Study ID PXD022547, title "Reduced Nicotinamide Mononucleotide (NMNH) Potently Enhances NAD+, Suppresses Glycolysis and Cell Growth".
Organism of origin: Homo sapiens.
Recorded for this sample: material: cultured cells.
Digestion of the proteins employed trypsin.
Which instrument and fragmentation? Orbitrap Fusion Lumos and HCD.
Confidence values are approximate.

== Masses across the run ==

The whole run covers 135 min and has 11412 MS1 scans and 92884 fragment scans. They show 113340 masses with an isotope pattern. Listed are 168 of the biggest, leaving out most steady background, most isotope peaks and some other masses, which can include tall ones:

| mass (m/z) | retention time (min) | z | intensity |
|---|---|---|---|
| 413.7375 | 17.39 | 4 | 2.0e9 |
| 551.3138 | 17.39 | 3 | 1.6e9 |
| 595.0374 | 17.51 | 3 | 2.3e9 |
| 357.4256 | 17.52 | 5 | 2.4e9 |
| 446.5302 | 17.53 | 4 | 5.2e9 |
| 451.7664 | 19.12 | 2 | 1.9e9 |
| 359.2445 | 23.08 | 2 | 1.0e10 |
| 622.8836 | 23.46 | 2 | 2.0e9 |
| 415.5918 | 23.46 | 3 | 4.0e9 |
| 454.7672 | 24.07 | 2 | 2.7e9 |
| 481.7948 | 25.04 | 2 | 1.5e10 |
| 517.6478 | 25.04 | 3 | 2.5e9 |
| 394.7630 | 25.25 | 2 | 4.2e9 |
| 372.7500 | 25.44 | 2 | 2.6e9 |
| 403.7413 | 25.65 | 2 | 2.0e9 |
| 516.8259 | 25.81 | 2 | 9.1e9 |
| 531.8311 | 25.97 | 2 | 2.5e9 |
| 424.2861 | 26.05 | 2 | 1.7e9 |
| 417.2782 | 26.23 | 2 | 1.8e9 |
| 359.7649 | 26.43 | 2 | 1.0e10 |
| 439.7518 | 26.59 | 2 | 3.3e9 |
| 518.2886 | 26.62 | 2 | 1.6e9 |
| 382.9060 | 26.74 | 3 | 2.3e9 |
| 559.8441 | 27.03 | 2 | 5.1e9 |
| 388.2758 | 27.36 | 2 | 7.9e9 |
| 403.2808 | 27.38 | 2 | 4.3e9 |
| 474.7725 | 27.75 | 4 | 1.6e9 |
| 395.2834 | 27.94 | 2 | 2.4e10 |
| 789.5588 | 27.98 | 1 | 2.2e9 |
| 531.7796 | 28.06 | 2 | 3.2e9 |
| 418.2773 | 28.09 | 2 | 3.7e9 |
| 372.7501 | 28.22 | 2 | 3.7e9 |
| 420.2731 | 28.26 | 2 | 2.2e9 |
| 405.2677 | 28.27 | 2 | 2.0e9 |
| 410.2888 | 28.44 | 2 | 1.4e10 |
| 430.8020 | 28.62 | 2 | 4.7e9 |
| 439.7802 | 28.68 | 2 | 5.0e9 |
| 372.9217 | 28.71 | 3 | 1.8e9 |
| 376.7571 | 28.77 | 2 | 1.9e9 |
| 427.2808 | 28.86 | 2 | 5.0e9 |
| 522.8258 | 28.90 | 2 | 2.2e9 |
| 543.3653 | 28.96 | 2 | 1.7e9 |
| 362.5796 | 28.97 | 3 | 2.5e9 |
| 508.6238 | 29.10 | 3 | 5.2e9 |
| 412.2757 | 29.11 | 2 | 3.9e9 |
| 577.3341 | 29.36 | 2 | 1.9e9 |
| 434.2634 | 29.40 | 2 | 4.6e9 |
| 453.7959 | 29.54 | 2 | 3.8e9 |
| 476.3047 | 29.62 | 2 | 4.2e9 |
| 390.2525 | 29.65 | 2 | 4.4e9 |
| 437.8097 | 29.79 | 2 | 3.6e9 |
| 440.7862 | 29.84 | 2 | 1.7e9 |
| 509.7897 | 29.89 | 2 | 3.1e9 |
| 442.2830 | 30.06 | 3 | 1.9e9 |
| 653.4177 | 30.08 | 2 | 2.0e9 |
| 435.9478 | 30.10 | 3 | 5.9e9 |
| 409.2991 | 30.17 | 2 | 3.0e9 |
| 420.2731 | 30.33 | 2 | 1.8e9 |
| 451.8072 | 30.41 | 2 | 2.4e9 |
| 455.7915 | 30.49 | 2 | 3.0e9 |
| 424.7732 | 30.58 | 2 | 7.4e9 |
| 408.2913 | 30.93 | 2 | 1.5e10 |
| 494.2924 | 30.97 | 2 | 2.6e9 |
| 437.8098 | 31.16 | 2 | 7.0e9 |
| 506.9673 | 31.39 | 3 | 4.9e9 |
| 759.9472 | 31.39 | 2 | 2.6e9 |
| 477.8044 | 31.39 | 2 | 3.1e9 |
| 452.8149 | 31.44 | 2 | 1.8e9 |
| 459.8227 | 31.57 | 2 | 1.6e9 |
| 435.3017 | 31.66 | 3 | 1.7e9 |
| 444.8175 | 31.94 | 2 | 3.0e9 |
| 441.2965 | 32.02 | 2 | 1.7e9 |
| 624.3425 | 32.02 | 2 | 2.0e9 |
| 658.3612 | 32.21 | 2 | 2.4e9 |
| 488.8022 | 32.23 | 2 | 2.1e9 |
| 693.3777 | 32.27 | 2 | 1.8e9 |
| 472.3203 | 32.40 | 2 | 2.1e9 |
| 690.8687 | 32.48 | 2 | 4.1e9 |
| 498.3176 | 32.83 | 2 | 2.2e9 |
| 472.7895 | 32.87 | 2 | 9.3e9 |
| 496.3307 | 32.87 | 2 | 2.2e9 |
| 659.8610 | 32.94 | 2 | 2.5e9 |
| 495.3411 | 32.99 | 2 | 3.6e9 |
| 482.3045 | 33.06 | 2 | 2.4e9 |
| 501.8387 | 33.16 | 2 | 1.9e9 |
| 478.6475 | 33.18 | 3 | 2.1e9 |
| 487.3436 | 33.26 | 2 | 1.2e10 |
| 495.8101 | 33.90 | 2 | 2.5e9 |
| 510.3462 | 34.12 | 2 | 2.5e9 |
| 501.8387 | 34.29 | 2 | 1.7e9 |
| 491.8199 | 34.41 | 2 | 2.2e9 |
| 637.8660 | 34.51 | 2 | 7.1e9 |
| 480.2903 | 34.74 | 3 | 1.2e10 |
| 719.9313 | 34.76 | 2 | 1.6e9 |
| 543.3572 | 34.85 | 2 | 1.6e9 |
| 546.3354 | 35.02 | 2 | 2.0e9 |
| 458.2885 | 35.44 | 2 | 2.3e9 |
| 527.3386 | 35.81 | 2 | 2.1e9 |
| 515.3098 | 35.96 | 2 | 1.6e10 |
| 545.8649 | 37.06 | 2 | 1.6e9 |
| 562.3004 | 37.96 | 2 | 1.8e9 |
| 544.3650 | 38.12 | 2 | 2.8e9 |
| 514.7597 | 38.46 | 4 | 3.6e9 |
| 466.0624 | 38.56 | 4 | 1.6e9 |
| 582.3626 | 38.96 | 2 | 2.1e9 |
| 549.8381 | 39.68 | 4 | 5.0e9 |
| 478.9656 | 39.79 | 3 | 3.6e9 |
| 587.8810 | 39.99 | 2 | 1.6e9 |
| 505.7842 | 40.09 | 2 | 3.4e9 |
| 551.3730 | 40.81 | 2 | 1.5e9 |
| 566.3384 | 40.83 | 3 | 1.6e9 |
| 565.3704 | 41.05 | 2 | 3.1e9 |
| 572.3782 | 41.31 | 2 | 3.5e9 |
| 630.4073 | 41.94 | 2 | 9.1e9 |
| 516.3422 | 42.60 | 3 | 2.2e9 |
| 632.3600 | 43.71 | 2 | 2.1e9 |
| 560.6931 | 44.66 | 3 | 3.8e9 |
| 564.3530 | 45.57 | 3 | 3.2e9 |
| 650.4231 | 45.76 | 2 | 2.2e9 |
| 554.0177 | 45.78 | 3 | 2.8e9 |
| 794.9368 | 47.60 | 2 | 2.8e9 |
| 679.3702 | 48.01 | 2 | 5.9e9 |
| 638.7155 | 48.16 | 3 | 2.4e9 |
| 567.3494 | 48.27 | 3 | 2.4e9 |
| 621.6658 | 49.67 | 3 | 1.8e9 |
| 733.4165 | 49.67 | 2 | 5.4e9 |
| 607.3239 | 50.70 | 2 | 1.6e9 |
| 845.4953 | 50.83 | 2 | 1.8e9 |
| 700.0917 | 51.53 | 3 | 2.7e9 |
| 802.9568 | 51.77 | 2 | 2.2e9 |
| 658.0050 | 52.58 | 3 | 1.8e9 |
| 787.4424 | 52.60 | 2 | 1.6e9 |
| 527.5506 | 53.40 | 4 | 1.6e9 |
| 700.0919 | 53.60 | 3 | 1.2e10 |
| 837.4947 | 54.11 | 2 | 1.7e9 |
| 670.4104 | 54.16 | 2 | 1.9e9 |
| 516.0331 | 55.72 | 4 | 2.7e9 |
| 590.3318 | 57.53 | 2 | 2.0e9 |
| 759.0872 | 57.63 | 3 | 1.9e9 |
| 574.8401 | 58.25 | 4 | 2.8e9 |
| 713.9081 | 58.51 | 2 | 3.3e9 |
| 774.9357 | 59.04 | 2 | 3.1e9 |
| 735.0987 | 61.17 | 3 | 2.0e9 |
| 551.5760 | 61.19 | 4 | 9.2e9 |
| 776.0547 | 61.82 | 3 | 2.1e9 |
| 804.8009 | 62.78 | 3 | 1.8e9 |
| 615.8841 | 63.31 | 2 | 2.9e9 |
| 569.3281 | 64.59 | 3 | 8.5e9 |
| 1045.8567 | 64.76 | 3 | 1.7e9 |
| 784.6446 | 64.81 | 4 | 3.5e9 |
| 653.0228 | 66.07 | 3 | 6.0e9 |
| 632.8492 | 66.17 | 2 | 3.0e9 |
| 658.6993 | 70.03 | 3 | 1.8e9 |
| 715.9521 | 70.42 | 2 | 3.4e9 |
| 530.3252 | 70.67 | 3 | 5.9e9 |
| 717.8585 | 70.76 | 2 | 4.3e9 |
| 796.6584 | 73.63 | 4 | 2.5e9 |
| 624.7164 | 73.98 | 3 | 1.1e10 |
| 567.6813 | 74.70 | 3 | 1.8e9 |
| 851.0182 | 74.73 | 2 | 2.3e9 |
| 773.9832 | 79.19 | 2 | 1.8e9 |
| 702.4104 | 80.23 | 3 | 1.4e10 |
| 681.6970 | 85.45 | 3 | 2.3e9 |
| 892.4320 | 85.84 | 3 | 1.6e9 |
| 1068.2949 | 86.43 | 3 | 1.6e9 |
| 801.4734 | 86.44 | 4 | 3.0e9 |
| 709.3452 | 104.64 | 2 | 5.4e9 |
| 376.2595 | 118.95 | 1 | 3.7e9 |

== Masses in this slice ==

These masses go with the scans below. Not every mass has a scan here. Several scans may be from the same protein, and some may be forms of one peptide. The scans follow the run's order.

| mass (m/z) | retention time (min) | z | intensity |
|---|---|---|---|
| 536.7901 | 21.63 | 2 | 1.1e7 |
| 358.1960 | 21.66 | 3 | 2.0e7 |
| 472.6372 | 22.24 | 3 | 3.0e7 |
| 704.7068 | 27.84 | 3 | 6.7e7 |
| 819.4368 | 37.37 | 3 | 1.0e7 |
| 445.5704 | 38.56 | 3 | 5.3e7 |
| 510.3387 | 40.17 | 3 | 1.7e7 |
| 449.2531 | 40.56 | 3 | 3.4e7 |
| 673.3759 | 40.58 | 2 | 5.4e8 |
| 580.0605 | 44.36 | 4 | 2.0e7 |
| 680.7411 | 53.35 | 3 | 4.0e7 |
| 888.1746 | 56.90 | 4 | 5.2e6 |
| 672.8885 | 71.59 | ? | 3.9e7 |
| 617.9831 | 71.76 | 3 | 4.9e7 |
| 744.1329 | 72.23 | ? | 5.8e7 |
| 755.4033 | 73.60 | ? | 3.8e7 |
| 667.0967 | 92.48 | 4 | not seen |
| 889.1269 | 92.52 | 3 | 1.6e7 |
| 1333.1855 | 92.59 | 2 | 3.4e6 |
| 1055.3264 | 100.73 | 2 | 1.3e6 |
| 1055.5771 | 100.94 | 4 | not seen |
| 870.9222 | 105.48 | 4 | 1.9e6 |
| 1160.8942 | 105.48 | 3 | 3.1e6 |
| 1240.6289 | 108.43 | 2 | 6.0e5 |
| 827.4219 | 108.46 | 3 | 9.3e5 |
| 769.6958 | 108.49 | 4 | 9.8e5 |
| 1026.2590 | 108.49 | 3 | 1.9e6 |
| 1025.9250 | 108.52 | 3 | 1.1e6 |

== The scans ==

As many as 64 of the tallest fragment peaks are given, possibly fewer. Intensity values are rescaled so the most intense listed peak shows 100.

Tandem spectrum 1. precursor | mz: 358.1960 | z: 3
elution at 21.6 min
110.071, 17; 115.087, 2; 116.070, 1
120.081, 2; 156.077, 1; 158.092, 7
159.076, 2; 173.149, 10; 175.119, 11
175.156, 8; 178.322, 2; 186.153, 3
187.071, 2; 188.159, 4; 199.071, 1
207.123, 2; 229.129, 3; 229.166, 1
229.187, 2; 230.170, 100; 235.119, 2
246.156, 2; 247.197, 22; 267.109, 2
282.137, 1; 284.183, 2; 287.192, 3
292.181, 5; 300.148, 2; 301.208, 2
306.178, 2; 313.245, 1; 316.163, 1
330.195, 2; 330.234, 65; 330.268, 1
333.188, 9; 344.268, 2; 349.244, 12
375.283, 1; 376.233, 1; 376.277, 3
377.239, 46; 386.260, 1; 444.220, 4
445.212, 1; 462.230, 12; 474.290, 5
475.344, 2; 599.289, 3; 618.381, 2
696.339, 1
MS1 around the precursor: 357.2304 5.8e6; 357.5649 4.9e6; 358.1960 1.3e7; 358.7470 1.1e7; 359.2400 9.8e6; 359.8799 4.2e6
Best hit: [+229.1629]-FPHESAR, probability 99%
Assigned peaks: 230.170 -> tag ion, 377.239 -> b1, 110.071 -> Imm-H, 349.244 -> a1, 462.230 -> y4, 175.119 -> y1, 333.188 -> y3, 158.092 -> y1-NH3, 474.290 -> b2, 444.220 -> y4-H2O, 599.289 -> y5, 229.129 -> y2-NH3, 300.148 -> y5²⁺, 120.081 -> Imm-F, 246.156 -> y2, 306.178 -> b3²⁺, 316.163 -> y3-NH3, 696.339 -> y6

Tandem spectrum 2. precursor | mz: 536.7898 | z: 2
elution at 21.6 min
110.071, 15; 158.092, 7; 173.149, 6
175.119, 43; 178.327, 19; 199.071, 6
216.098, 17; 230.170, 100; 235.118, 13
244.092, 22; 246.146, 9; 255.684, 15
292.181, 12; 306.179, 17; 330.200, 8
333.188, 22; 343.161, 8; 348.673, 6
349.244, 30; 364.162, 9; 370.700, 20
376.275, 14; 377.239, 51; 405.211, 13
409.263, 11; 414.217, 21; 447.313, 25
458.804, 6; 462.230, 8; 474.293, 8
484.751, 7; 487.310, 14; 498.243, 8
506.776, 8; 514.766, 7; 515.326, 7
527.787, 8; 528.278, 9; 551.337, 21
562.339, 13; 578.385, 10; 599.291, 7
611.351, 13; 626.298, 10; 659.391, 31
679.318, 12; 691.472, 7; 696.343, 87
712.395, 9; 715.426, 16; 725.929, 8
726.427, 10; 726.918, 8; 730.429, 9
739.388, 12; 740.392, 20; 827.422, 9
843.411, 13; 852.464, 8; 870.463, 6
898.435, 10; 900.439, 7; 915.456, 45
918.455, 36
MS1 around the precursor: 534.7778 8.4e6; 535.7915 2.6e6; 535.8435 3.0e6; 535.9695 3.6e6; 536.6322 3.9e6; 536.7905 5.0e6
Same neutral mass as scan 1, at another charge and at about the same time. Shared peaks include that scan's b1, b2, y1, y3, y4, y5 and y6.
Best hit: [+229.1629]-FPHESAR, probability 99%
Assigned peaks: 230.170 -> tag ion, 696.343 -> y6, 377.239 -> b1, 175.119 -> y1, 349.244 -> a1, 333.188 -> y3, 414.217 -> b5²⁺, 370.700 -> b4²⁺, 740.392 -> b4, 110.071 -> Imm-H, 405.211 -> b5-H2O²⁺, 611.351 -> b3, 679.318 -> y6-NH3, 827.422 -> b5, 712.395 -> a4, 364.162 -> int. PHE, 528.278 -> precursor-NH3²⁺, 474.293 -> b2, 462.230 -> y4, 527.787 -> precursor-H2O²⁺, 158.092 -> y1-NH3, 599.291 -> y5, 348.673 -> y6²⁺

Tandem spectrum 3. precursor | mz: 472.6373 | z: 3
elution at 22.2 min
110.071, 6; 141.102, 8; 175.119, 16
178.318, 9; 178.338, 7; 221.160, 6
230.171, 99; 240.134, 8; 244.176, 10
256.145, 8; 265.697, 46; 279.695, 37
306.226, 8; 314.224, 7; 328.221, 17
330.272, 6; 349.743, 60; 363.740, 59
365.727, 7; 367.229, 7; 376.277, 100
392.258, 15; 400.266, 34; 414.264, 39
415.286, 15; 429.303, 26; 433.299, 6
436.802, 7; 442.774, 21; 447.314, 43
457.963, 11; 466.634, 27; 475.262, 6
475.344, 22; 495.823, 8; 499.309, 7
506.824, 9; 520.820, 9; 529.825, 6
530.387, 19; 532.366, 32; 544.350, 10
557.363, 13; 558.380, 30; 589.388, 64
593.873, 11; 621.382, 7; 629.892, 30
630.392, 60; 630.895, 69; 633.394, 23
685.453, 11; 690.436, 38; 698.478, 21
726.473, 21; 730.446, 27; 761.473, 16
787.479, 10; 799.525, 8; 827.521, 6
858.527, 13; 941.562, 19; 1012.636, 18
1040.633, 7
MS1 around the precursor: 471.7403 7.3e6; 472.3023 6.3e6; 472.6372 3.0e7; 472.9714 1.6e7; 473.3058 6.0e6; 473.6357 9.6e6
Best hit: [+229.1629]-IAVVGASGVGK[+229.1629], probability 50%
Assigned peaks: 376.277 -> y1, 230.171 -> tag ion, 589.388 -> y4, 532.366 -> y3, 466.634 -> precursor-H2O³⁺, 1012.636 -> a10, 415.286 -> y2-H2O, 799.525 -> a7, 1040.633 -> b10, 433.299 -> y2, 827.521 -> b7

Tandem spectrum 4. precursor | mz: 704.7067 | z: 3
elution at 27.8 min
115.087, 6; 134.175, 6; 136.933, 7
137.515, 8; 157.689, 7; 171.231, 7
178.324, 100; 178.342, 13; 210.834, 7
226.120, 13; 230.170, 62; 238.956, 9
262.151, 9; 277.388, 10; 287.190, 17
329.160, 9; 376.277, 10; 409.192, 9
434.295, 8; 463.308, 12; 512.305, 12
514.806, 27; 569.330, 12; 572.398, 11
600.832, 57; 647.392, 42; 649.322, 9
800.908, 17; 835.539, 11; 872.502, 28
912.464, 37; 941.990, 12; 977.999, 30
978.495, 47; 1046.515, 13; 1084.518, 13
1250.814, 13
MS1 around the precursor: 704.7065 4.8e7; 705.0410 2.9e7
Best hit: [+229.1629]-GPQGVEDGDRPQPSSK[+229.1629], probability 99%
Assigned peaks: 230.170 -> tag ion, 600.832 -> y9²⁺, 647.392 -> y4, 912.464 -> b7, 872.502 -> y6, 514.806 -> y7²⁺, 800.908 -> y13²⁺, 287.190 -> b1, 1084.518 -> b9, 569.330 -> b4, 463.308 -> y2, 512.305 -> b3, 376.277 -> y1, 329.160 -> int. GDR

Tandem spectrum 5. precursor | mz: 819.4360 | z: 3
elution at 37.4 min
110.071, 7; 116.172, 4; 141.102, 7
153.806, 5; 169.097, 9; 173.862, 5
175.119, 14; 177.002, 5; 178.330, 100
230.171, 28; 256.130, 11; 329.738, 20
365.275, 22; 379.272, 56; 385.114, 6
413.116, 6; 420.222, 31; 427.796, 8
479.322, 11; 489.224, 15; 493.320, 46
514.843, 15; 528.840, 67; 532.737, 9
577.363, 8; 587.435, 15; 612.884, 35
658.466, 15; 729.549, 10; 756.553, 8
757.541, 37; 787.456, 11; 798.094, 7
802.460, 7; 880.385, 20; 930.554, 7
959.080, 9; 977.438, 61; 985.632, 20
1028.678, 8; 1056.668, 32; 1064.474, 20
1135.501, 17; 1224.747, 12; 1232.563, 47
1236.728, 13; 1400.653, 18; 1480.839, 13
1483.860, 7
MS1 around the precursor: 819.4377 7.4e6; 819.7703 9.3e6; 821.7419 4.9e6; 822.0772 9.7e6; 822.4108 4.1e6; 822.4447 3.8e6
Best hit: [+229.1629]-K[+229.1629]AVPMAPAPASPGSSNDSSAR, probability 99%
Assigned peaks: 528.840 -> b6²⁺, 977.438 -> y10, 379.272 -> b3²⁺, 1232.563 -> y13, 493.320 -> b5²⁺, 757.541 -> b3, 612.884 -> b8²⁺, 1056.668 -> b6, 420.222 -> y4, 230.171 -> tag ion, 880.385 -> y9, 985.632 -> b5, 329.738 -> b2²⁺, 1064.474 -> y11, 1400.653 -> y15, 1135.501 -> y12, 489.224 -> y10²⁺, 658.466 -> b2, 587.435 -> b1, 175.119 -> y1, 1224.747 -> b8, 256.130 -> int. PAS, 729.549 -> a3, 169.097 -> int. AP, 532.737 -> y11²⁺, 1028.678 -> a6, 427.796 -> b4²⁺, 577.363 -> b7²⁺, 141.102 -> int. AP-CO

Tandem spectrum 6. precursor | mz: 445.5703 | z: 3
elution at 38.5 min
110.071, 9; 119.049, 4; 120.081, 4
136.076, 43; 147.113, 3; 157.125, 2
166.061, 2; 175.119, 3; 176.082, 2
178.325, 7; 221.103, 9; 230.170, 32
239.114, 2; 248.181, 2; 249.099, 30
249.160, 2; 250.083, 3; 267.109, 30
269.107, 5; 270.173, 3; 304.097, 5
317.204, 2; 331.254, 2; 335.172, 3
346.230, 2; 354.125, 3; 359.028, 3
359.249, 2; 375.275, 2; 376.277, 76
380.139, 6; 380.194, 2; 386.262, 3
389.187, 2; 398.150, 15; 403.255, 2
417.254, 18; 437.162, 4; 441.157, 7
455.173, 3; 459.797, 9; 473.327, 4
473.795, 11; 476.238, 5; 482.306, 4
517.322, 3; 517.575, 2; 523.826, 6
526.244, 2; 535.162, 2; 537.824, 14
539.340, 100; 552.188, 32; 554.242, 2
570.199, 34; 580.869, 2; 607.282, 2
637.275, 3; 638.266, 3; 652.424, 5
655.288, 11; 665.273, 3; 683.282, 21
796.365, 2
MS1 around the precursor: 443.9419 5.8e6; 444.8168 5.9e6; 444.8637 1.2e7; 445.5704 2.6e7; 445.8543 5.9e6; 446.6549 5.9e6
Best hit: EHMGDILYK[+229.1629], probability 99%
Assigned peaks: 539.340 -> y2, 376.277 -> y1, 136.076 -> Imm-Y, 570.199 -> b5, 230.170 -> tag ion, 552.188 -> b5-H2O, 267.109 -> b2, 249.099 -> b2-H2O, 683.282 -> b6, 398.150 -> b3, 655.288 -> a6, 110.071 -> Imm-H, 441.157 -> int. HMGD, 380.139 -> b3-H2O, 304.097 -> int. MGD, 652.424 -> y3, 269.107 -> int. HM, 437.162 -> b4-H2O, 455.173 -> b4, 665.273 -> b6-H2O, 270.173 -> y2²⁺, 796.365 -> b7, 359.249 -> y1-NH3, 239.114 -> a2

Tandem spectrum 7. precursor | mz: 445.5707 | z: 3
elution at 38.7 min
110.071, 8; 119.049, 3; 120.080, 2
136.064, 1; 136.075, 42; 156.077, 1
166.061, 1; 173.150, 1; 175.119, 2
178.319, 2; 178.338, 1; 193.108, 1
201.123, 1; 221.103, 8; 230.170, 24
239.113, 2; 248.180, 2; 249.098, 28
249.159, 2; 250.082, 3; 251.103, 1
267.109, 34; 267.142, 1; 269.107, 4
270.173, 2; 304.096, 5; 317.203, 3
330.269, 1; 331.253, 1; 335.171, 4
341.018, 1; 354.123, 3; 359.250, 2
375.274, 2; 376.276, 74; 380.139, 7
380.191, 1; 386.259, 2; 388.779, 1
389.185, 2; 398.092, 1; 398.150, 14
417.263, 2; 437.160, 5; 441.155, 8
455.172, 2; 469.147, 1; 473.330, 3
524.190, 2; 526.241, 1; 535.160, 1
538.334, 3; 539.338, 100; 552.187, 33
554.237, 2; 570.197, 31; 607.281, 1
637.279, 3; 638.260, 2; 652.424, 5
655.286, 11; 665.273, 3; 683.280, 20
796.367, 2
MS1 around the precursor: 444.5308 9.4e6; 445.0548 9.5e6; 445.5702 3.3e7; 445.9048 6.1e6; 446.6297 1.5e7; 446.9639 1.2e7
The same precursor as scan 6 and at about the same time. The peaks in common include scan 6's b4, b5, b6, b7, y1, y2, y2²⁺ and y3.
Best hit: EHMGDILYK[+229.1629], probability 99%
Assigned peaks: 539.338 -> y2, 376.276 -> y1, 136.075 -> Imm-Y, 267.109 -> b2, 552.187 -> b5-H2O, 570.197 -> b5, 249.098 -> b2-H2O, 230.170 -> tag ion, 683.280 -> b6, 398.150 -> b3, 655.286 -> a6, 110.071 -> Imm-H, 441.155 -> int. HMGD, 380.139 -> b3-H2O, 652.424 -> y3, 437.160 -> b4-H2O, 304.096 -> int. MGD, 269.107 -> int. HM, 665.273 -> b6-H2O, 270.173 -> y2²⁺, 455.172 -> b4, 239.113 -> a2, 796.367 -> b7, 359.250 -> y1-NH3

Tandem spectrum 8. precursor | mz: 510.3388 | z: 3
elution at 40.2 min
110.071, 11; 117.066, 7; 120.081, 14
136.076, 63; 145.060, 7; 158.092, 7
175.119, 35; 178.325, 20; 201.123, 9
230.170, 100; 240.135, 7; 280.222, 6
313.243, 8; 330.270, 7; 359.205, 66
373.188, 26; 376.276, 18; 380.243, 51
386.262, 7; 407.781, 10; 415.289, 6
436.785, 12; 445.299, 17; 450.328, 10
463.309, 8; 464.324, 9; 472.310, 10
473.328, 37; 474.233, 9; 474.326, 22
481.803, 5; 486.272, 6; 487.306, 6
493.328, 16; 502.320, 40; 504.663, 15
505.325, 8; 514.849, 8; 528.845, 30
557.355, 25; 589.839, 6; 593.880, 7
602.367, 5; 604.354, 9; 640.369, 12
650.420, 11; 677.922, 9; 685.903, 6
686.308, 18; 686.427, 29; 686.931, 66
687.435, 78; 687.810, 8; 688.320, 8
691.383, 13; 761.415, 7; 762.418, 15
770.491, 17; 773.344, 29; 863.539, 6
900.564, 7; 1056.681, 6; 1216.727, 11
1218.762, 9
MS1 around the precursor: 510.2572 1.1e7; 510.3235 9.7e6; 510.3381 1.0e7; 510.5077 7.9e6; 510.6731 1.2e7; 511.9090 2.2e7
Best hit: [+229.1629]-LK[+229.1629]NLEPK[+229.1629], probability 45%; alternatively [+229.1629]-IK[+229.1629]NLEPK[+229.1629], probability 45%
The sequence fits with Ile and with Leu.
Assigned peaks under the best match: 230.170 -> tag ion, 473.328 -> y2, 528.845 -> b5²⁺, 376.276 -> y1, 504.663 -> precursor-NH3³⁺, 407.781 -> b3²⁺, 464.324 -> b4²⁺, 593.880 -> y6²⁺, 1056.681 -> b5, 602.367 -> y3

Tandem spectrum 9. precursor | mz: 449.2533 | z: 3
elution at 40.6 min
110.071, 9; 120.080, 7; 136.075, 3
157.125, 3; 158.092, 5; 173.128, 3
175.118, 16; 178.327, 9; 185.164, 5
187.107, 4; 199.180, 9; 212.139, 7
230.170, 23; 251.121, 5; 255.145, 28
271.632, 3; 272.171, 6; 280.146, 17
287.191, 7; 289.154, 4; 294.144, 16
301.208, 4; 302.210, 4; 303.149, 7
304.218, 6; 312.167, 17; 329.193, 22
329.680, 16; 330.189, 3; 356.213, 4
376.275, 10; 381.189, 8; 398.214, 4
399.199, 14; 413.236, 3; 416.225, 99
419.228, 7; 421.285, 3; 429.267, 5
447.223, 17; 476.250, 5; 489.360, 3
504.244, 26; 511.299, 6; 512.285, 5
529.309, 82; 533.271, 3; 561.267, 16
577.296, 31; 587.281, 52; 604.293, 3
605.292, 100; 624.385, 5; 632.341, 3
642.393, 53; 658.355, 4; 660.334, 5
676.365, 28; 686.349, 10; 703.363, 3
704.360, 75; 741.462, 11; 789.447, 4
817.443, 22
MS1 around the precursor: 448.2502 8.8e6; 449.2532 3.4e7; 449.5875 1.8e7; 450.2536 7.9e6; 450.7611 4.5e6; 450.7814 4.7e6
Best hit: [+229.1629]-GC[+57.0215]GTVLLSGPR, probability 99%
Assigned peaks: 605.292 -> b4, 416.225 -> y4, 529.309 -> y5, 704.360 -> b5, 642.393 -> y6, 587.281 -> b4-H2O, 577.296 -> a4, 255.145 -> y2-NH3, 676.365 -> a5, 504.244 -> b3, 230.170 -> tag ion, 817.443 -> b6, 329.193 -> y3, 312.167 -> y3-NH3, 447.223 -> b2, 175.118 -> y1, 399.199 -> y4-NH3, 741.462 -> y7, 686.349 -> b5-H2O, 287.191 -> b1, 419.228 -> a2, 272.171 -> y2, 511.299 -> y5-H2O, 512.285 -> y5-NH3, 158.092 -> y1-NH3, 476.250 -> a3, 624.385 -> y6-H2O, 789.447 -> a6, 398.214 -> y4-H2O

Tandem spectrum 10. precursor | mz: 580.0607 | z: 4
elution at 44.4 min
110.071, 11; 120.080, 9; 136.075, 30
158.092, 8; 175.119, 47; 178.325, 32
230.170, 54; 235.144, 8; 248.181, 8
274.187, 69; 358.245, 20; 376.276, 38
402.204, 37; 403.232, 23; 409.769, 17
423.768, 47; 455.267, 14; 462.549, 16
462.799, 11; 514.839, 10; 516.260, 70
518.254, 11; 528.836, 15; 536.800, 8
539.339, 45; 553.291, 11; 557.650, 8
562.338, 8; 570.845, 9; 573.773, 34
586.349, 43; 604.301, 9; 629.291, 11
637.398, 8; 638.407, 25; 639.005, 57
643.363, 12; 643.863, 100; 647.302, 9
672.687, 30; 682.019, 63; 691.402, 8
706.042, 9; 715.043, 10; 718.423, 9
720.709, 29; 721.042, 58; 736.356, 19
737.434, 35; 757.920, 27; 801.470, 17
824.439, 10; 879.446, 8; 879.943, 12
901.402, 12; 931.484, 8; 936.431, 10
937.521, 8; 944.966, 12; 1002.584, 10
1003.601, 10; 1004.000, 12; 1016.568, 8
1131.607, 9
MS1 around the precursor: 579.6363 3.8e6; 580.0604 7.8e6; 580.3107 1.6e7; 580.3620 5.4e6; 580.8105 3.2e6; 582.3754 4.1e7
Best hit: [+229.1629]-QK[+229.1629]MPLDDLDREDEVR, probability 99%
Assigned peaks: 643.863 -> b7²⁺, 516.260 -> y8²⁺, 274.187 -> y2, 682.019 -> b13³⁺, 639.005 -> b12³⁺, 230.170 -> tag ion, 423.768 -> b3²⁺, 175.119 -> y1, 586.349 -> b6²⁺, 402.204 -> y6²⁺, 573.773 -> y9²⁺, 757.920 -> b9²⁺, 403.232 -> y3, 358.245 -> b2²⁺, 736.356 -> y12²⁺, 528.836 -> b5²⁺, 901.402 -> y7-NH3, 518.254 -> y4, 629.291 -> y5-H2O, 715.043 -> b14³⁺, 647.302 -> y5, 691.402 -> b8-H2O²⁺, 557.650 -> b10³⁺, 158.092 -> y1-NH3

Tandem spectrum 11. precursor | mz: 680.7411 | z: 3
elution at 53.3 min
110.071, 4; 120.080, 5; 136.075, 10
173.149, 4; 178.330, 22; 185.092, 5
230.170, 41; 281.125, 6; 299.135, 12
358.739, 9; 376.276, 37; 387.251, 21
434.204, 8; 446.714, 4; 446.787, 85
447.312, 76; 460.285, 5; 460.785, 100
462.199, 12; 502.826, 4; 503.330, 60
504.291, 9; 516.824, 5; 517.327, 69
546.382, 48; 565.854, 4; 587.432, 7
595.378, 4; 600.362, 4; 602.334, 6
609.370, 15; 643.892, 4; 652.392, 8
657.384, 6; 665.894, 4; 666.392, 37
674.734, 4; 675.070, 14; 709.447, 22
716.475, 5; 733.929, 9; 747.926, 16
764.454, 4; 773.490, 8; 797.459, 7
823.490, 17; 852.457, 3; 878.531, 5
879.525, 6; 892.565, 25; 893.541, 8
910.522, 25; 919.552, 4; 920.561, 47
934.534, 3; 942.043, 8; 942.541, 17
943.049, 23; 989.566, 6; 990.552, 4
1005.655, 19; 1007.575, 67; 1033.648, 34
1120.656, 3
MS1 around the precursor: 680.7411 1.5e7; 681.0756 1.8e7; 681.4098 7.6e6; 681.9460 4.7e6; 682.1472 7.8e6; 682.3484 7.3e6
Best hit: [+229.1629]-K[+229.1629]EGFIPSNYVAK[+229.1629], probability 99%
Assigned peaks: 460.785 -> b4²⁺, 447.312 -> y2, 517.327 -> b5²⁺, 1007.575 -> y7, 546.382 -> y3, 920.561 -> b4, 230.170 -> tag ion, 666.392 -> b8²⁺, 376.276 -> y1, 1033.648 -> b5, 892.565 -> a4, 910.522 -> y6, 709.447 -> y4, 387.251 -> b3²⁺, 1005.655 -> a5, 823.490 -> y5, 747.926 -> b9²⁺, 609.370 -> b7²⁺, 675.070 -> precursor-NH3³⁺, 299.135 -> int. PSN, 462.199 -> int. PSNY, 136.075 -> Imm-Y, 358.739 -> b2²⁺, 504.291 -> y7²⁺, 773.490 -> b3, 797.459 -> b10²⁺, 587.432 -> b1, 281.125 -> int. PSN-H2O, 657.384 -> b8-H2O²⁺, 989.566 -> y7-H2O, 185.092 -> int. PS, 716.475 -> b2, 120.080 -> Imm-F, 565.854 -> b6²⁺, 990.552 -> y7-NH3, 674.734 -> precursor-H2O³⁺, 600.362 -> b7-H2O²⁺, 1120.656 -> y8

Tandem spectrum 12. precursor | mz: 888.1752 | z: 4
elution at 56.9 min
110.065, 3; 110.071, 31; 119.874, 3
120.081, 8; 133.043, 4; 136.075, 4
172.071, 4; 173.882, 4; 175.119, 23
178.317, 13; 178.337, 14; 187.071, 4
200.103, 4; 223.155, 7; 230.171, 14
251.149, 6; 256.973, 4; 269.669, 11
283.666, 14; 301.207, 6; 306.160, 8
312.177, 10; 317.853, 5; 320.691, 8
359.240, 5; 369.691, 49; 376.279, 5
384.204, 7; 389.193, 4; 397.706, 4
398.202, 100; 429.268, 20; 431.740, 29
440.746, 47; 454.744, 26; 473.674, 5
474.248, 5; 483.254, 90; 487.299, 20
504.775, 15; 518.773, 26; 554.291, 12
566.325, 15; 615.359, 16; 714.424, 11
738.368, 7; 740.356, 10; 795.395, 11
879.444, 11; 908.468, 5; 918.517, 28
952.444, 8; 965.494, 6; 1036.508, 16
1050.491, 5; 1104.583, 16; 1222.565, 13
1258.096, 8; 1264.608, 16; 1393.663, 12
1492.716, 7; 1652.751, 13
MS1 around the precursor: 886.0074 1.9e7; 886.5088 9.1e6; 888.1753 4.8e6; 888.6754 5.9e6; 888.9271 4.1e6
Best hit: [+229.1629]-AQHGDGLGAAGGEEPAHIC[+57.0215]VEC[+57.0215]GEGFVQGAALR, probability 99%
Assigned peaks: 398.202 -> b6²⁺, 483.254 -> b8²⁺, 369.691 -> b5²⁺, 110.071 -> Imm-H, 918.517 -> y9, 454.744 -> b7²⁺, 518.773 -> b9²⁺, 175.119 -> y1, 429.268 -> b2, 487.299 -> y5, 615.359 -> y6, 1264.608 -> y12, 1104.583 -> y11, 566.325 -> b3, 283.666 -> b3²⁺, 230.171 -> tag ion, 1652.751 -> y15, 1393.663 -> y13, 554.291 -> b10²⁺, 714.424 -> y7, 795.395 -> b6, 740.356 -> b14²⁺, 312.177 -> b4²⁺, 120.081 -> Imm-F, 1492.716 -> y14, 738.368 -> b5, 223.155 -> int. HI-CO, 251.149 -> int. HI, 301.207 -> b1, 965.494 -> b8, 359.240 -> y3, 474.248 -> b8-H2O²⁺, 389.193 -> b6-H2O²⁺, 133.043 -> Imm-C(cam), 200.103 -> int. GAA, 187.071 -> int. GE

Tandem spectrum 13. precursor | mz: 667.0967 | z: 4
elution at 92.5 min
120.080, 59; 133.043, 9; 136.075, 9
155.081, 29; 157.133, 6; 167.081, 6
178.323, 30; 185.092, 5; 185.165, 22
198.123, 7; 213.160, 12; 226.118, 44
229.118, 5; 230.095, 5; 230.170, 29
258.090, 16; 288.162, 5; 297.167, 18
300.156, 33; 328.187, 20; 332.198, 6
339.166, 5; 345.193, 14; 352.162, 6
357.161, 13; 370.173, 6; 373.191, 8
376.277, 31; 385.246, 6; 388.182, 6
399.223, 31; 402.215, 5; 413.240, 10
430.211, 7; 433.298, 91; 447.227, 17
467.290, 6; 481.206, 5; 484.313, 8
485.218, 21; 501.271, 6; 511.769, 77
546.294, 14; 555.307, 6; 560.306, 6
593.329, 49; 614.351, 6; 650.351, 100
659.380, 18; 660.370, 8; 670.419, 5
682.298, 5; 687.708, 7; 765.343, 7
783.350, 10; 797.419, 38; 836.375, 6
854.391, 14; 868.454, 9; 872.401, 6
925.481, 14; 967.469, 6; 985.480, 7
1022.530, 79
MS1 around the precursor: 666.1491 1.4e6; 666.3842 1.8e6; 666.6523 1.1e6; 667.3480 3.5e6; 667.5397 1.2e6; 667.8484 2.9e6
Best hit: VLDALFPC[+57.0215]VQGGTTAIPGAFGC[+57.0215]GK[+229.1629], probability 98%
Assigned peaks: 650.351 -> y4, 433.298 -> y2, 1022.530 -> y8, 511.769 -> y8²⁺, 120.080 -> Imm-F, 593.329 -> y3, 226.118 -> int. PGA, 797.419 -> y5, 300.156 -> int. LDA, 376.277 -> y1, 399.223 -> b4, 230.170 -> tag ion, 155.081 -> int. PG, 185.165 -> a2, 485.218 -> int. PC[+57.0215]VQ, 328.187 -> b3, 659.380 -> b6, 297.167 -> y3²⁺, 447.227 -> int. DALF, 258.090 -> int. PC[+57.0215], 925.481 -> y7, 357.161 -> int. PC[+57.0215]V, 213.160 -> b2, 413.240 -> int. LDAL, 868.454 -> y6, 133.043 -> Imm-C(cam), 430.211 -> int. PGAFG, 332.198 -> int. ALF, 229.118 -> int. LD, 230.095 -> int. PC[+57.0215]-CO

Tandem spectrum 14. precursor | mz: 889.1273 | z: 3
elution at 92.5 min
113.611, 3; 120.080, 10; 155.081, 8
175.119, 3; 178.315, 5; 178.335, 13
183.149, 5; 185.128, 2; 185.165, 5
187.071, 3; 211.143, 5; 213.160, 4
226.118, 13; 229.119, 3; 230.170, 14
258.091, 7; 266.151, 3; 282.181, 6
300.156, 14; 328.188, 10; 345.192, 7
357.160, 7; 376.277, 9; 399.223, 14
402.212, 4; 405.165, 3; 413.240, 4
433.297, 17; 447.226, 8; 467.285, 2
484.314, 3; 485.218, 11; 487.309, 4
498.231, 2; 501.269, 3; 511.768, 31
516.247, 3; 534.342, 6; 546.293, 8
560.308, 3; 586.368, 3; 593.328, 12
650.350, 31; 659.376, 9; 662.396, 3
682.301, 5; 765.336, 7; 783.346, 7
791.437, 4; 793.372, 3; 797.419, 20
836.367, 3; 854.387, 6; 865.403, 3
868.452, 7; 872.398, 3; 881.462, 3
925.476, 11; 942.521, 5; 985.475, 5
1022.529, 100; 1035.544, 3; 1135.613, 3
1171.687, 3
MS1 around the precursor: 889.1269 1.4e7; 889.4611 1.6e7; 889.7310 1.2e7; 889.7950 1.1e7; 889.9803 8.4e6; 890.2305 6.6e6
The same neutral mass as scan 13, in a different charge state and at about the same time. The peaks in common include that scan's y2, y3, y4, y5, y6, y7, y8 and y8²⁺.
Best hit: VLDALFPC[+57.0215]VQGGTTAIPGAFGC[+57.0215]GK[+229.1629], probability 98%
Assigned peaks: 1022.529 -> y8, 650.350 -> y4, 511.768 -> y8²⁺, 797.419 -> y5, 433.297 -> y2, 230.170 -> tag ion, 300.156 -> int. LDA, 399.223 -> b4, 226.118 -> int. PGA, 593.328 -> y3, 485.218 -> int. PC[+57.0215]VQ, 925.476 -> y7, 120.080 -> Imm-F, 328.188 -> b3, 376.277 -> y1, 659.376 -> b6, 447.226 -> int. DALF, 155.081 -> int. PG, 868.452 -> y6, 357.160 -> int. PC[+57.0215]V, 258.091 -> int. PC[+57.0215], 282.181 -> int. AIP, 183.149 -> int. IP-CO, 185.165 -> a2, 211.143 -> int. IP, 413.240 -> int. LDAL, 213.160 -> b2, 229.119 -> int. LD, 1135.613 -> y9, 187.071 -> int. DA, 185.128 -> int. AL

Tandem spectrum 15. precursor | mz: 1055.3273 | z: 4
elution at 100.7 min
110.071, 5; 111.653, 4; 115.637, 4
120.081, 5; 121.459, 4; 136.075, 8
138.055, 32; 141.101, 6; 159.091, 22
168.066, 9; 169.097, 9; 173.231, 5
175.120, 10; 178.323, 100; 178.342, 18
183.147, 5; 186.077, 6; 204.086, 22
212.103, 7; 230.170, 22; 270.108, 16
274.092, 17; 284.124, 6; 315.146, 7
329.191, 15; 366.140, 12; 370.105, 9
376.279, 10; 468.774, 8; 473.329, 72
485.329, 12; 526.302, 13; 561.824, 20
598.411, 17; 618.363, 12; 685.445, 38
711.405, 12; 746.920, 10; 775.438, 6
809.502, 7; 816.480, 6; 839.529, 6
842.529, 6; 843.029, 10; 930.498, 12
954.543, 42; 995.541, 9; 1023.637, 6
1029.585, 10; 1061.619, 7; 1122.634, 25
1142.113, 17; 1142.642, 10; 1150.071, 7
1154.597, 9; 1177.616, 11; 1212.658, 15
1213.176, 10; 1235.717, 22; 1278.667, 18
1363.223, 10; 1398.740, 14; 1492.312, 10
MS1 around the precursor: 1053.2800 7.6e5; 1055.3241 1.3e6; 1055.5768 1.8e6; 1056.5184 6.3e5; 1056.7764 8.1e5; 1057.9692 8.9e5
Best hit: [+229.1629]-AALLSPGDPAIWAGLMAAC[+57.0215]HADDK[+229.1629]LALVNNTQPK[+229.1629] picked at isotope +1, probability 90%
Assigned peaks: 473.329 -> y2, 954.543 -> b8, 685.445 -> b5, 1122.634 -> b10, 230.170 -> tag ion, 1235.717 -> b11, 159.091 -> Imm-W, 598.411 -> b4, 270.108 -> int. PGD, 1212.658 -> y18²⁺, 1398.740 -> y22²⁺, 485.329 -> b3, 376.279 -> y1, 1029.585 -> y7, 1363.223 -> y21²⁺, 843.029 -> y11²⁺ iso1, 1061.619 -> y15²⁺, 315.146 -> int. WAG, 284.124 -> int. DPA, 839.529 -> b7, 816.480 -> y5, 842.529 -> y11²⁺, 110.071 -> Imm-H

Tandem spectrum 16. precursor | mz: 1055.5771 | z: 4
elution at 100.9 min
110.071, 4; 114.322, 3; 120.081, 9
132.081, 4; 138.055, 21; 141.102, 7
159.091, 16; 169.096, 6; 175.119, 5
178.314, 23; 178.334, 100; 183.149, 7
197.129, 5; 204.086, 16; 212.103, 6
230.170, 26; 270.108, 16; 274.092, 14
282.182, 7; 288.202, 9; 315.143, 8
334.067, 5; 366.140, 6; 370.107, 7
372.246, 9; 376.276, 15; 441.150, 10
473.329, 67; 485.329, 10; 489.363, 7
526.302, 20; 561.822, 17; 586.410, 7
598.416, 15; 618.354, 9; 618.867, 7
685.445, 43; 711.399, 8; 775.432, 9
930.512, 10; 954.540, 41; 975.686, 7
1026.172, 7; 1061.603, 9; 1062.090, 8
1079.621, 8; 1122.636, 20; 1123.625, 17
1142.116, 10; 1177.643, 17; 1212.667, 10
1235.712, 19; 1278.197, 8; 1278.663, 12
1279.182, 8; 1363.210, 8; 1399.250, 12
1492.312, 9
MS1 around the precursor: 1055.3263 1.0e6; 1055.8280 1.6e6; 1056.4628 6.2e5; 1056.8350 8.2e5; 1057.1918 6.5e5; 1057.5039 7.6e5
Best hit: [+229.1629]-AALLSPGDPAIWAGLMAAC[+57.0215]HADDK[+229.1629]LALVNNTQPK[+229.1629] picked at isotope +2, probability 90%
Assigned peaks: 473.329 -> y2, 685.445 -> b5, 954.540 -> b8, 230.170 -> tag ion, 1122.636 -> b10, 1235.712 -> b11, 159.091 -> Imm-W, 270.108 -> int. PGD, 598.416 -> b4, 376.276 -> y1, 930.512 -> y6, 1212.667 -> y18²⁺, 485.329 -> b3, 1061.603 -> y15²⁺, 372.246 -> b2, 1278.197 -> y19²⁺, 1363.210 -> y21²⁺, 315.143 -> int. WAG, 282.182 -> int. PAI, 110.071 -> Imm-H

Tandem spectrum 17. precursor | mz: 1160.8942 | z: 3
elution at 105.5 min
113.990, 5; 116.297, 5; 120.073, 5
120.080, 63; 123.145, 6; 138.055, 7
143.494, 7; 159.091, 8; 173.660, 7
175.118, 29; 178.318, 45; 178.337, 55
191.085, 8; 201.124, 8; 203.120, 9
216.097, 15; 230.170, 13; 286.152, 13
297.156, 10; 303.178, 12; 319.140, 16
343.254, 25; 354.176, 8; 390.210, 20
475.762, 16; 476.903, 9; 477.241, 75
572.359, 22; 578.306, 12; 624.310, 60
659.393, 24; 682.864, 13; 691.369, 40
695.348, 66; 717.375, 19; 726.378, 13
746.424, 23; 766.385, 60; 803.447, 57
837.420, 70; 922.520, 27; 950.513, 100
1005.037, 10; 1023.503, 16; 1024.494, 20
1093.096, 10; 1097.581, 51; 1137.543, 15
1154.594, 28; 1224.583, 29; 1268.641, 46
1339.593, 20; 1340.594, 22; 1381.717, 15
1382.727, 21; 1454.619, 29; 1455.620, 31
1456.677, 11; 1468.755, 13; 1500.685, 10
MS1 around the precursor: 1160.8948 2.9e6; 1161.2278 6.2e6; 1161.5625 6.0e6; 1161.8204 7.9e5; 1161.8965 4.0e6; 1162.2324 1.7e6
Best hit: [+229.1629]-LTQSSGFFGNLSMVTNLDDSNWAAAFSSQR, probability 99%
Assigned peaks: 950.513 -> b7, 477.241 -> y4, 837.420 -> y8, 695.348 -> y6, 120.080 -> Imm-F, 766.385 -> y7, 624.310 -> y5, 803.447 -> b6, 1097.581 -> b8, 1268.641 -> b10, 1455.620 -> y13 iso1, 1454.619 -> y13, 175.118 -> y1, 1224.583 -> y11, 1154.594 -> b9, 922.520 -> a7, 343.254 -> b1, 659.393 -> b4, 746.424 -> b5, 572.359 -> b3, 1340.594 -> y12 iso1, 1382.727 -> b11 iso1, 1339.593 -> y12, 390.210 -> y3, 1023.503 -> y9, 319.140 -> int. FGN, 216.097 -> int. QS, 1381.717 -> b11, 1137.543 -> y10, 1468.755 -> b12, 230.170 -> tag ion, 286.152 -> y2-NH3, 303.178 -> y2, 201.124 -> int. LS, 159.091 -> Imm-W

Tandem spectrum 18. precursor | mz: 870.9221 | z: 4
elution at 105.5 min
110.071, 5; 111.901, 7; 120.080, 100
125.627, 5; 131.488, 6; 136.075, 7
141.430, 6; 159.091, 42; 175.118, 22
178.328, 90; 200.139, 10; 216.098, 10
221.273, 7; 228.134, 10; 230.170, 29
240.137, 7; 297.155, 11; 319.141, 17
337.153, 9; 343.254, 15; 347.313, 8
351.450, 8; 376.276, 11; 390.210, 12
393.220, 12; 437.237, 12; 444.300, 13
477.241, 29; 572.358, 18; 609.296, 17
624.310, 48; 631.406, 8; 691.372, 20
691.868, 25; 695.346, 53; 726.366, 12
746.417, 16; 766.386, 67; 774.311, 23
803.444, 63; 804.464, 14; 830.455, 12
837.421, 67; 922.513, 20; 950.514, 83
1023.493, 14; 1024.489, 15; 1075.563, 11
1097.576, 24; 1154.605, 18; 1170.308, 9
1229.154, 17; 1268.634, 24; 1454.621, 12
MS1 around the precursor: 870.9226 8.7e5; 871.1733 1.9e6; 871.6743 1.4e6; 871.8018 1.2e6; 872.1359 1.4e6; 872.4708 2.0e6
Same neutral mass as scan 17, at another charge and at about the same time. The peaks in common include scan 17's y3, y4, y5, y6, y7, y8, y9 and y13.
Best hit: [+229.1629]-LTQSSGFFGNLSMVTNLDDSNWAAAFSSQR, probability 99%
Assigned peaks: 120.080 -> Imm-F, 950.514 -> b7, 837.421 -> y8, 766.386 -> y7, 803.444 -> b6, 695.346 -> y6, 624.310 -> y5, 159.091 -> Imm-W, 477.241 -> y4, 230.170 -> tag ion, 1097.576 -> b8, 1268.634 -> b10, 175.118 -> y1, 922.513 -> a7, 572.358 -> b3, 1154.605 -> b9, 319.141 -> int. FGN, 746.417 -> b5, 1024.489 -> y9 iso1, 343.254 -> b1, 1023.493 -> y9, 444.300 -> b2, 1454.621 -> y13, 390.210 -> y3, 228.134 -> int. NL, 216.098 -> int. QS, 200.139 -> int. NL-CO

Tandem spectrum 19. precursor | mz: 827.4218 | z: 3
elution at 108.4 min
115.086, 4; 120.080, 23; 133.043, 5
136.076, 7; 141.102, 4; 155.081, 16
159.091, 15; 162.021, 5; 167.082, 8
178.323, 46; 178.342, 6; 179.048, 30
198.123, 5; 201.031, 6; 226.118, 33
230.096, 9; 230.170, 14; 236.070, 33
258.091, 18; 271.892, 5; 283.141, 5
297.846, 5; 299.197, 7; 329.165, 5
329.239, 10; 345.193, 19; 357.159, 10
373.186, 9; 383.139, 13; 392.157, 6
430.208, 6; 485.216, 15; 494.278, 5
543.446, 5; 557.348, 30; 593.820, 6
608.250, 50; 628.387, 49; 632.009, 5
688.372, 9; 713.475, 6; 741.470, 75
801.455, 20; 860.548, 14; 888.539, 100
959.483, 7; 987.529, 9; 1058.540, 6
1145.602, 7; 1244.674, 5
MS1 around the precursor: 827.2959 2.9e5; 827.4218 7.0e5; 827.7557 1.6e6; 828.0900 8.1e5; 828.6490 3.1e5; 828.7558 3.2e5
Best hit: [+229.1629]-VLDALFPC[+57.0215]VQGGTTAIPGAFGC[+57.0215], probability 99%
Assigned peaks: 888.539 -> b6, 741.470 -> b5, 608.250 -> y6, 628.387 -> b4, 226.118 -> int. PGA, 236.070 -> y2, 557.348 -> b3, 179.048 -> y1, 120.080 -> Imm-F, 258.091 -> int. PC[+57.0215], 155.081 -> int. PG, 485.216 -> int. PC[+57.0215]VQ, 230.170 -> tag ion, 860.548 -> a6, 383.139 -> y3, 329.239 -> b1, 357.159 -> int. PC[+57.0215]V, 373.186 -> int. PGAF, 230.096 -> int. PC[+57.0215]-CO, 713.475 -> a5, 430.208 -> int. PGAFG, 133.043 -> Imm-C(cam)

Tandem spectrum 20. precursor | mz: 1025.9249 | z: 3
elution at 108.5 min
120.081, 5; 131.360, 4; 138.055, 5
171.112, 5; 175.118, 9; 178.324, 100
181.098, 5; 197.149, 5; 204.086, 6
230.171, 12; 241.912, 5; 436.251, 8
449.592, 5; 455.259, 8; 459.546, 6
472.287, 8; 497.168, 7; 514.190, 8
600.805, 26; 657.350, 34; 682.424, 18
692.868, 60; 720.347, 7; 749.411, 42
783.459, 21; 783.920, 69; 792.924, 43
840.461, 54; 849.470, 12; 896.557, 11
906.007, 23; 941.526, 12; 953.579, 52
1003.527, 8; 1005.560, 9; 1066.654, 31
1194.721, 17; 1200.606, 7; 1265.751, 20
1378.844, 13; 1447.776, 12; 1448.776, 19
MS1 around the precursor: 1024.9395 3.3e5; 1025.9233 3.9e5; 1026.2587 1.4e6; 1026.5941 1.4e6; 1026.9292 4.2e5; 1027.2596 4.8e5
Best hit: [+229.1629]-LARGEDEAELALSLLAQLGITPLPLSR, probability 99%
Assigned peaks: 783.920 -> b13-H2O²⁺, 692.868 -> b11²⁺, 840.461 -> b14-H2O²⁺, 953.579 -> y9, 792.924 -> b13²⁺, 749.411 -> b12²⁺, 657.350 -> b10²⁺, 1066.654 -> y10, 600.805 -> b9²⁺, 906.007 -> b15²⁺, 1265.751 -> y12, 682.424 -> y6, 1194.721 -> y11, 1378.844 -> y13, 941.526 -> b16²⁺, 849.470 -> b14²⁺, 230.171 -> tag ion, 896.557 -> y8, 175.118 -> y1, 1005.560 -> b17²⁺, 436.251 -> b6²⁺, 472.287 -> y4, 455.259 -> y4-NH3, 1200.606 -> b9, 171.112 -> int. LG

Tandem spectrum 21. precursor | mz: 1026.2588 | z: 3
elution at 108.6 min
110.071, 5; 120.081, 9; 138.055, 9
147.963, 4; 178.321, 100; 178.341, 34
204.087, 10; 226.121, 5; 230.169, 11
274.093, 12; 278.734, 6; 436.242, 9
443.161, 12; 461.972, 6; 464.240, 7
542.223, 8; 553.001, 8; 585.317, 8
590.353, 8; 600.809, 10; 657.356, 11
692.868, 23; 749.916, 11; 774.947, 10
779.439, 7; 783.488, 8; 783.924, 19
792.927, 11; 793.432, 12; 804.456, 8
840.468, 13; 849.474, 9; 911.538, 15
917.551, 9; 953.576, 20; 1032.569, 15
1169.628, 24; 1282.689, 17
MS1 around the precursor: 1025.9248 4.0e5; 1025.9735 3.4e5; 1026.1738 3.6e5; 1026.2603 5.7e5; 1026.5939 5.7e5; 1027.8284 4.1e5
Best hit: [+229.1629]-LARGEDEAELALSLLAQLGITPLPLSR picked at isotope +1, probability 90%
Assigned peaks: 692.868 -> b11²⁺, 953.576 -> y9, 783.924 -> b13-H2O²⁺, 840.468 -> b14-H2O²⁺, 793.432 -> b13²⁺ iso1, 792.927 -> b13²⁺, 657.356 -> b10²⁺, 230.169 -> tag ion, 600.809 -> b9²⁺, 849.474 -> b14²⁺, 436.242 -> b6²⁺, 783.488 -> y7

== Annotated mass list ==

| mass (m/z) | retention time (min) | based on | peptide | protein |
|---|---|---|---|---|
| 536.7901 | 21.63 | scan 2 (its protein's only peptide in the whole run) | [+229.1629]-FPHESAR | SKIC3 (rests on one peptide) |
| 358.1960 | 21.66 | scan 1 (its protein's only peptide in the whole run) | [+229.1629]-FPHESAR | SKIC3 (rests on one peptide) |
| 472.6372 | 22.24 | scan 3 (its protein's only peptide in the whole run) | [+229.1629]-IAVVGASGVGK[+229.1629] (only a guess) | RASL11B, if the peptide is right (rests on one peptide) |
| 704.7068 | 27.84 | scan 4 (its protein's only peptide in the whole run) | [+229.1629]-GPQGVEDGDRPQPSSK[+229.1629] | MMAB (rests on one peptide) |
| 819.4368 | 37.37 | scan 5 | [+229.1629]-K[+229.1629]AVPMAPAPASPGSSNDSSAR | MAP1S |
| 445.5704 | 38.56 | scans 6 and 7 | EHMGDILYK[+229.1629] | ATP6V1A |
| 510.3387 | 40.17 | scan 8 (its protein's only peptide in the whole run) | [+229.1629]-LK[+229.1629]NLEPK[+229.1629] (I or L uncertain) | CASP3 (or a close relative) (rests on one peptide) |
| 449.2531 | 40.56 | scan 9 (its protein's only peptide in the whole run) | [+229.1629]-GC[+57.0215]GTVLLSGPR | RPL18 (rests on one peptide) |
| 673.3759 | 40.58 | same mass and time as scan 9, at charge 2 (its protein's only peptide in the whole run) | [+229.1629]-GC[+57.0215]GTVLLSGPR | RPL18 (rests on one peptide) |
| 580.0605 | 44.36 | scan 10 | [+229.1629]-QK[+229.1629]MPLDDLDREDEVR | NUP107 |
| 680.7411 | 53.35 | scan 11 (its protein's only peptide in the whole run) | [+229.1629]-K[+229.1629]EGFIPSNYVAK[+229.1629] | LYN (rests on one peptide) |
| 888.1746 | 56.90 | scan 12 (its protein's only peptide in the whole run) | [+229.1629]-AQHGDGLGAAGGEEPAHIC[+57.0215]VEC[+57.0215]GEGFVQGAALR | ZNF787 (rests on one peptide) |
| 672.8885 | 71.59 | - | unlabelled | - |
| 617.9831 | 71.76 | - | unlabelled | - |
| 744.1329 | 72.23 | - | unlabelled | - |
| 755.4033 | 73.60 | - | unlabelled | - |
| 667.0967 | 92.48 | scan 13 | VLDALFPC[+57.0215]VQGGTTAIPGAFGC[+57.0215]GK[+229.1629] | ATP6V1A |
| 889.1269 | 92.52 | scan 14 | VLDALFPC[+57.0215]VQGGTTAIPGAFGC[+57.0215]GK[+229.1629] | ATP6V1A |
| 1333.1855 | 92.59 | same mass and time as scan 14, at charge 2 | VLDALFPC[+57.0215]VQGGTTAIPGAFGC[+57.0215]GK[+229.1629] | ATP6V1A |
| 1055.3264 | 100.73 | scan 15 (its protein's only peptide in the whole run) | [+229.1629]-AALLSPGDPAIWAGLMAAC[+57.0215]HADDK[+229.1629]LALVNNTQPK[+229.1629] picked at isotope +1 | SKIC3 (rests on one peptide) |
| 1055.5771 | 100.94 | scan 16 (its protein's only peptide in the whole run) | [+229.1629]-AALLSPGDPAIWAGLMAAC[+57.0215]HADDK[+229.1629]LALVNNTQPK[+229.1629] picked at isotope +2 | SKIC3 (rests on one peptide) |
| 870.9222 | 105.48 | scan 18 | [+229.1629]-LTQSSGFFGNLSMVTNLDDSNWAAAFSSQR | NUP107 |
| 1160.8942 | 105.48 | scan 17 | [+229.1629]-LTQSSGFFGNLSMVTNLDDSNWAAAFSSQR | NUP107 |
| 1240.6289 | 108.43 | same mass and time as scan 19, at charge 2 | [+229.1629]-VLDALFPC[+57.0215]VQGGTTAIPGAFGC[+57.0215] | ATP6V1A |
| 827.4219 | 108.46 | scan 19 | [+229.1629]-VLDALFPC[+57.0215]VQGGTTAIPGAFGC[+57.0215] | ATP6V1A |
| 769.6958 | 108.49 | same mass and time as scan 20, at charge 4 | [+229.1629]-LARGEDEAELALSLLAQLGITPLPLSR | MAP1S |
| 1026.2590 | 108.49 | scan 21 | [+229.1629]-LARGEDEAELALSLLAQLGITPLPLSR picked at isotope +1 | MAP1S |
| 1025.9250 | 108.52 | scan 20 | [+229.1629]-LARGEDEAELALSLLAQLGITPLPLSR | MAP1S |

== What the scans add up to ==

- Scans 1, 2, 15 and 16: 2 peptides of Superkiller complex protein 3 (SKIC3, Q6PGP7). These scans cover residues 215-221 and 1262-1295 of its 1564 residues.
- Scans 5, 20 and 21: 2 peptides of Microtubule-associated protein 1S (MAP1S, Q66K74). These scans cover residues 348-374 and 749-769 of its 1059 residues.
- Scans 6, 7, 13, 14 and 19: 3 peptides of V-type proton ATPase catalytic subunit A (ATP6V1A, P38606). These scans cover residues 233-256 and 572-580 of its 617 residues.
- Scans 10, 17 and 18: 2 peptides of Nuclear pore complex protein Nup107 (NUP107, P57740). These scans cover residues 89-118 and 331-345 of its 925 residues.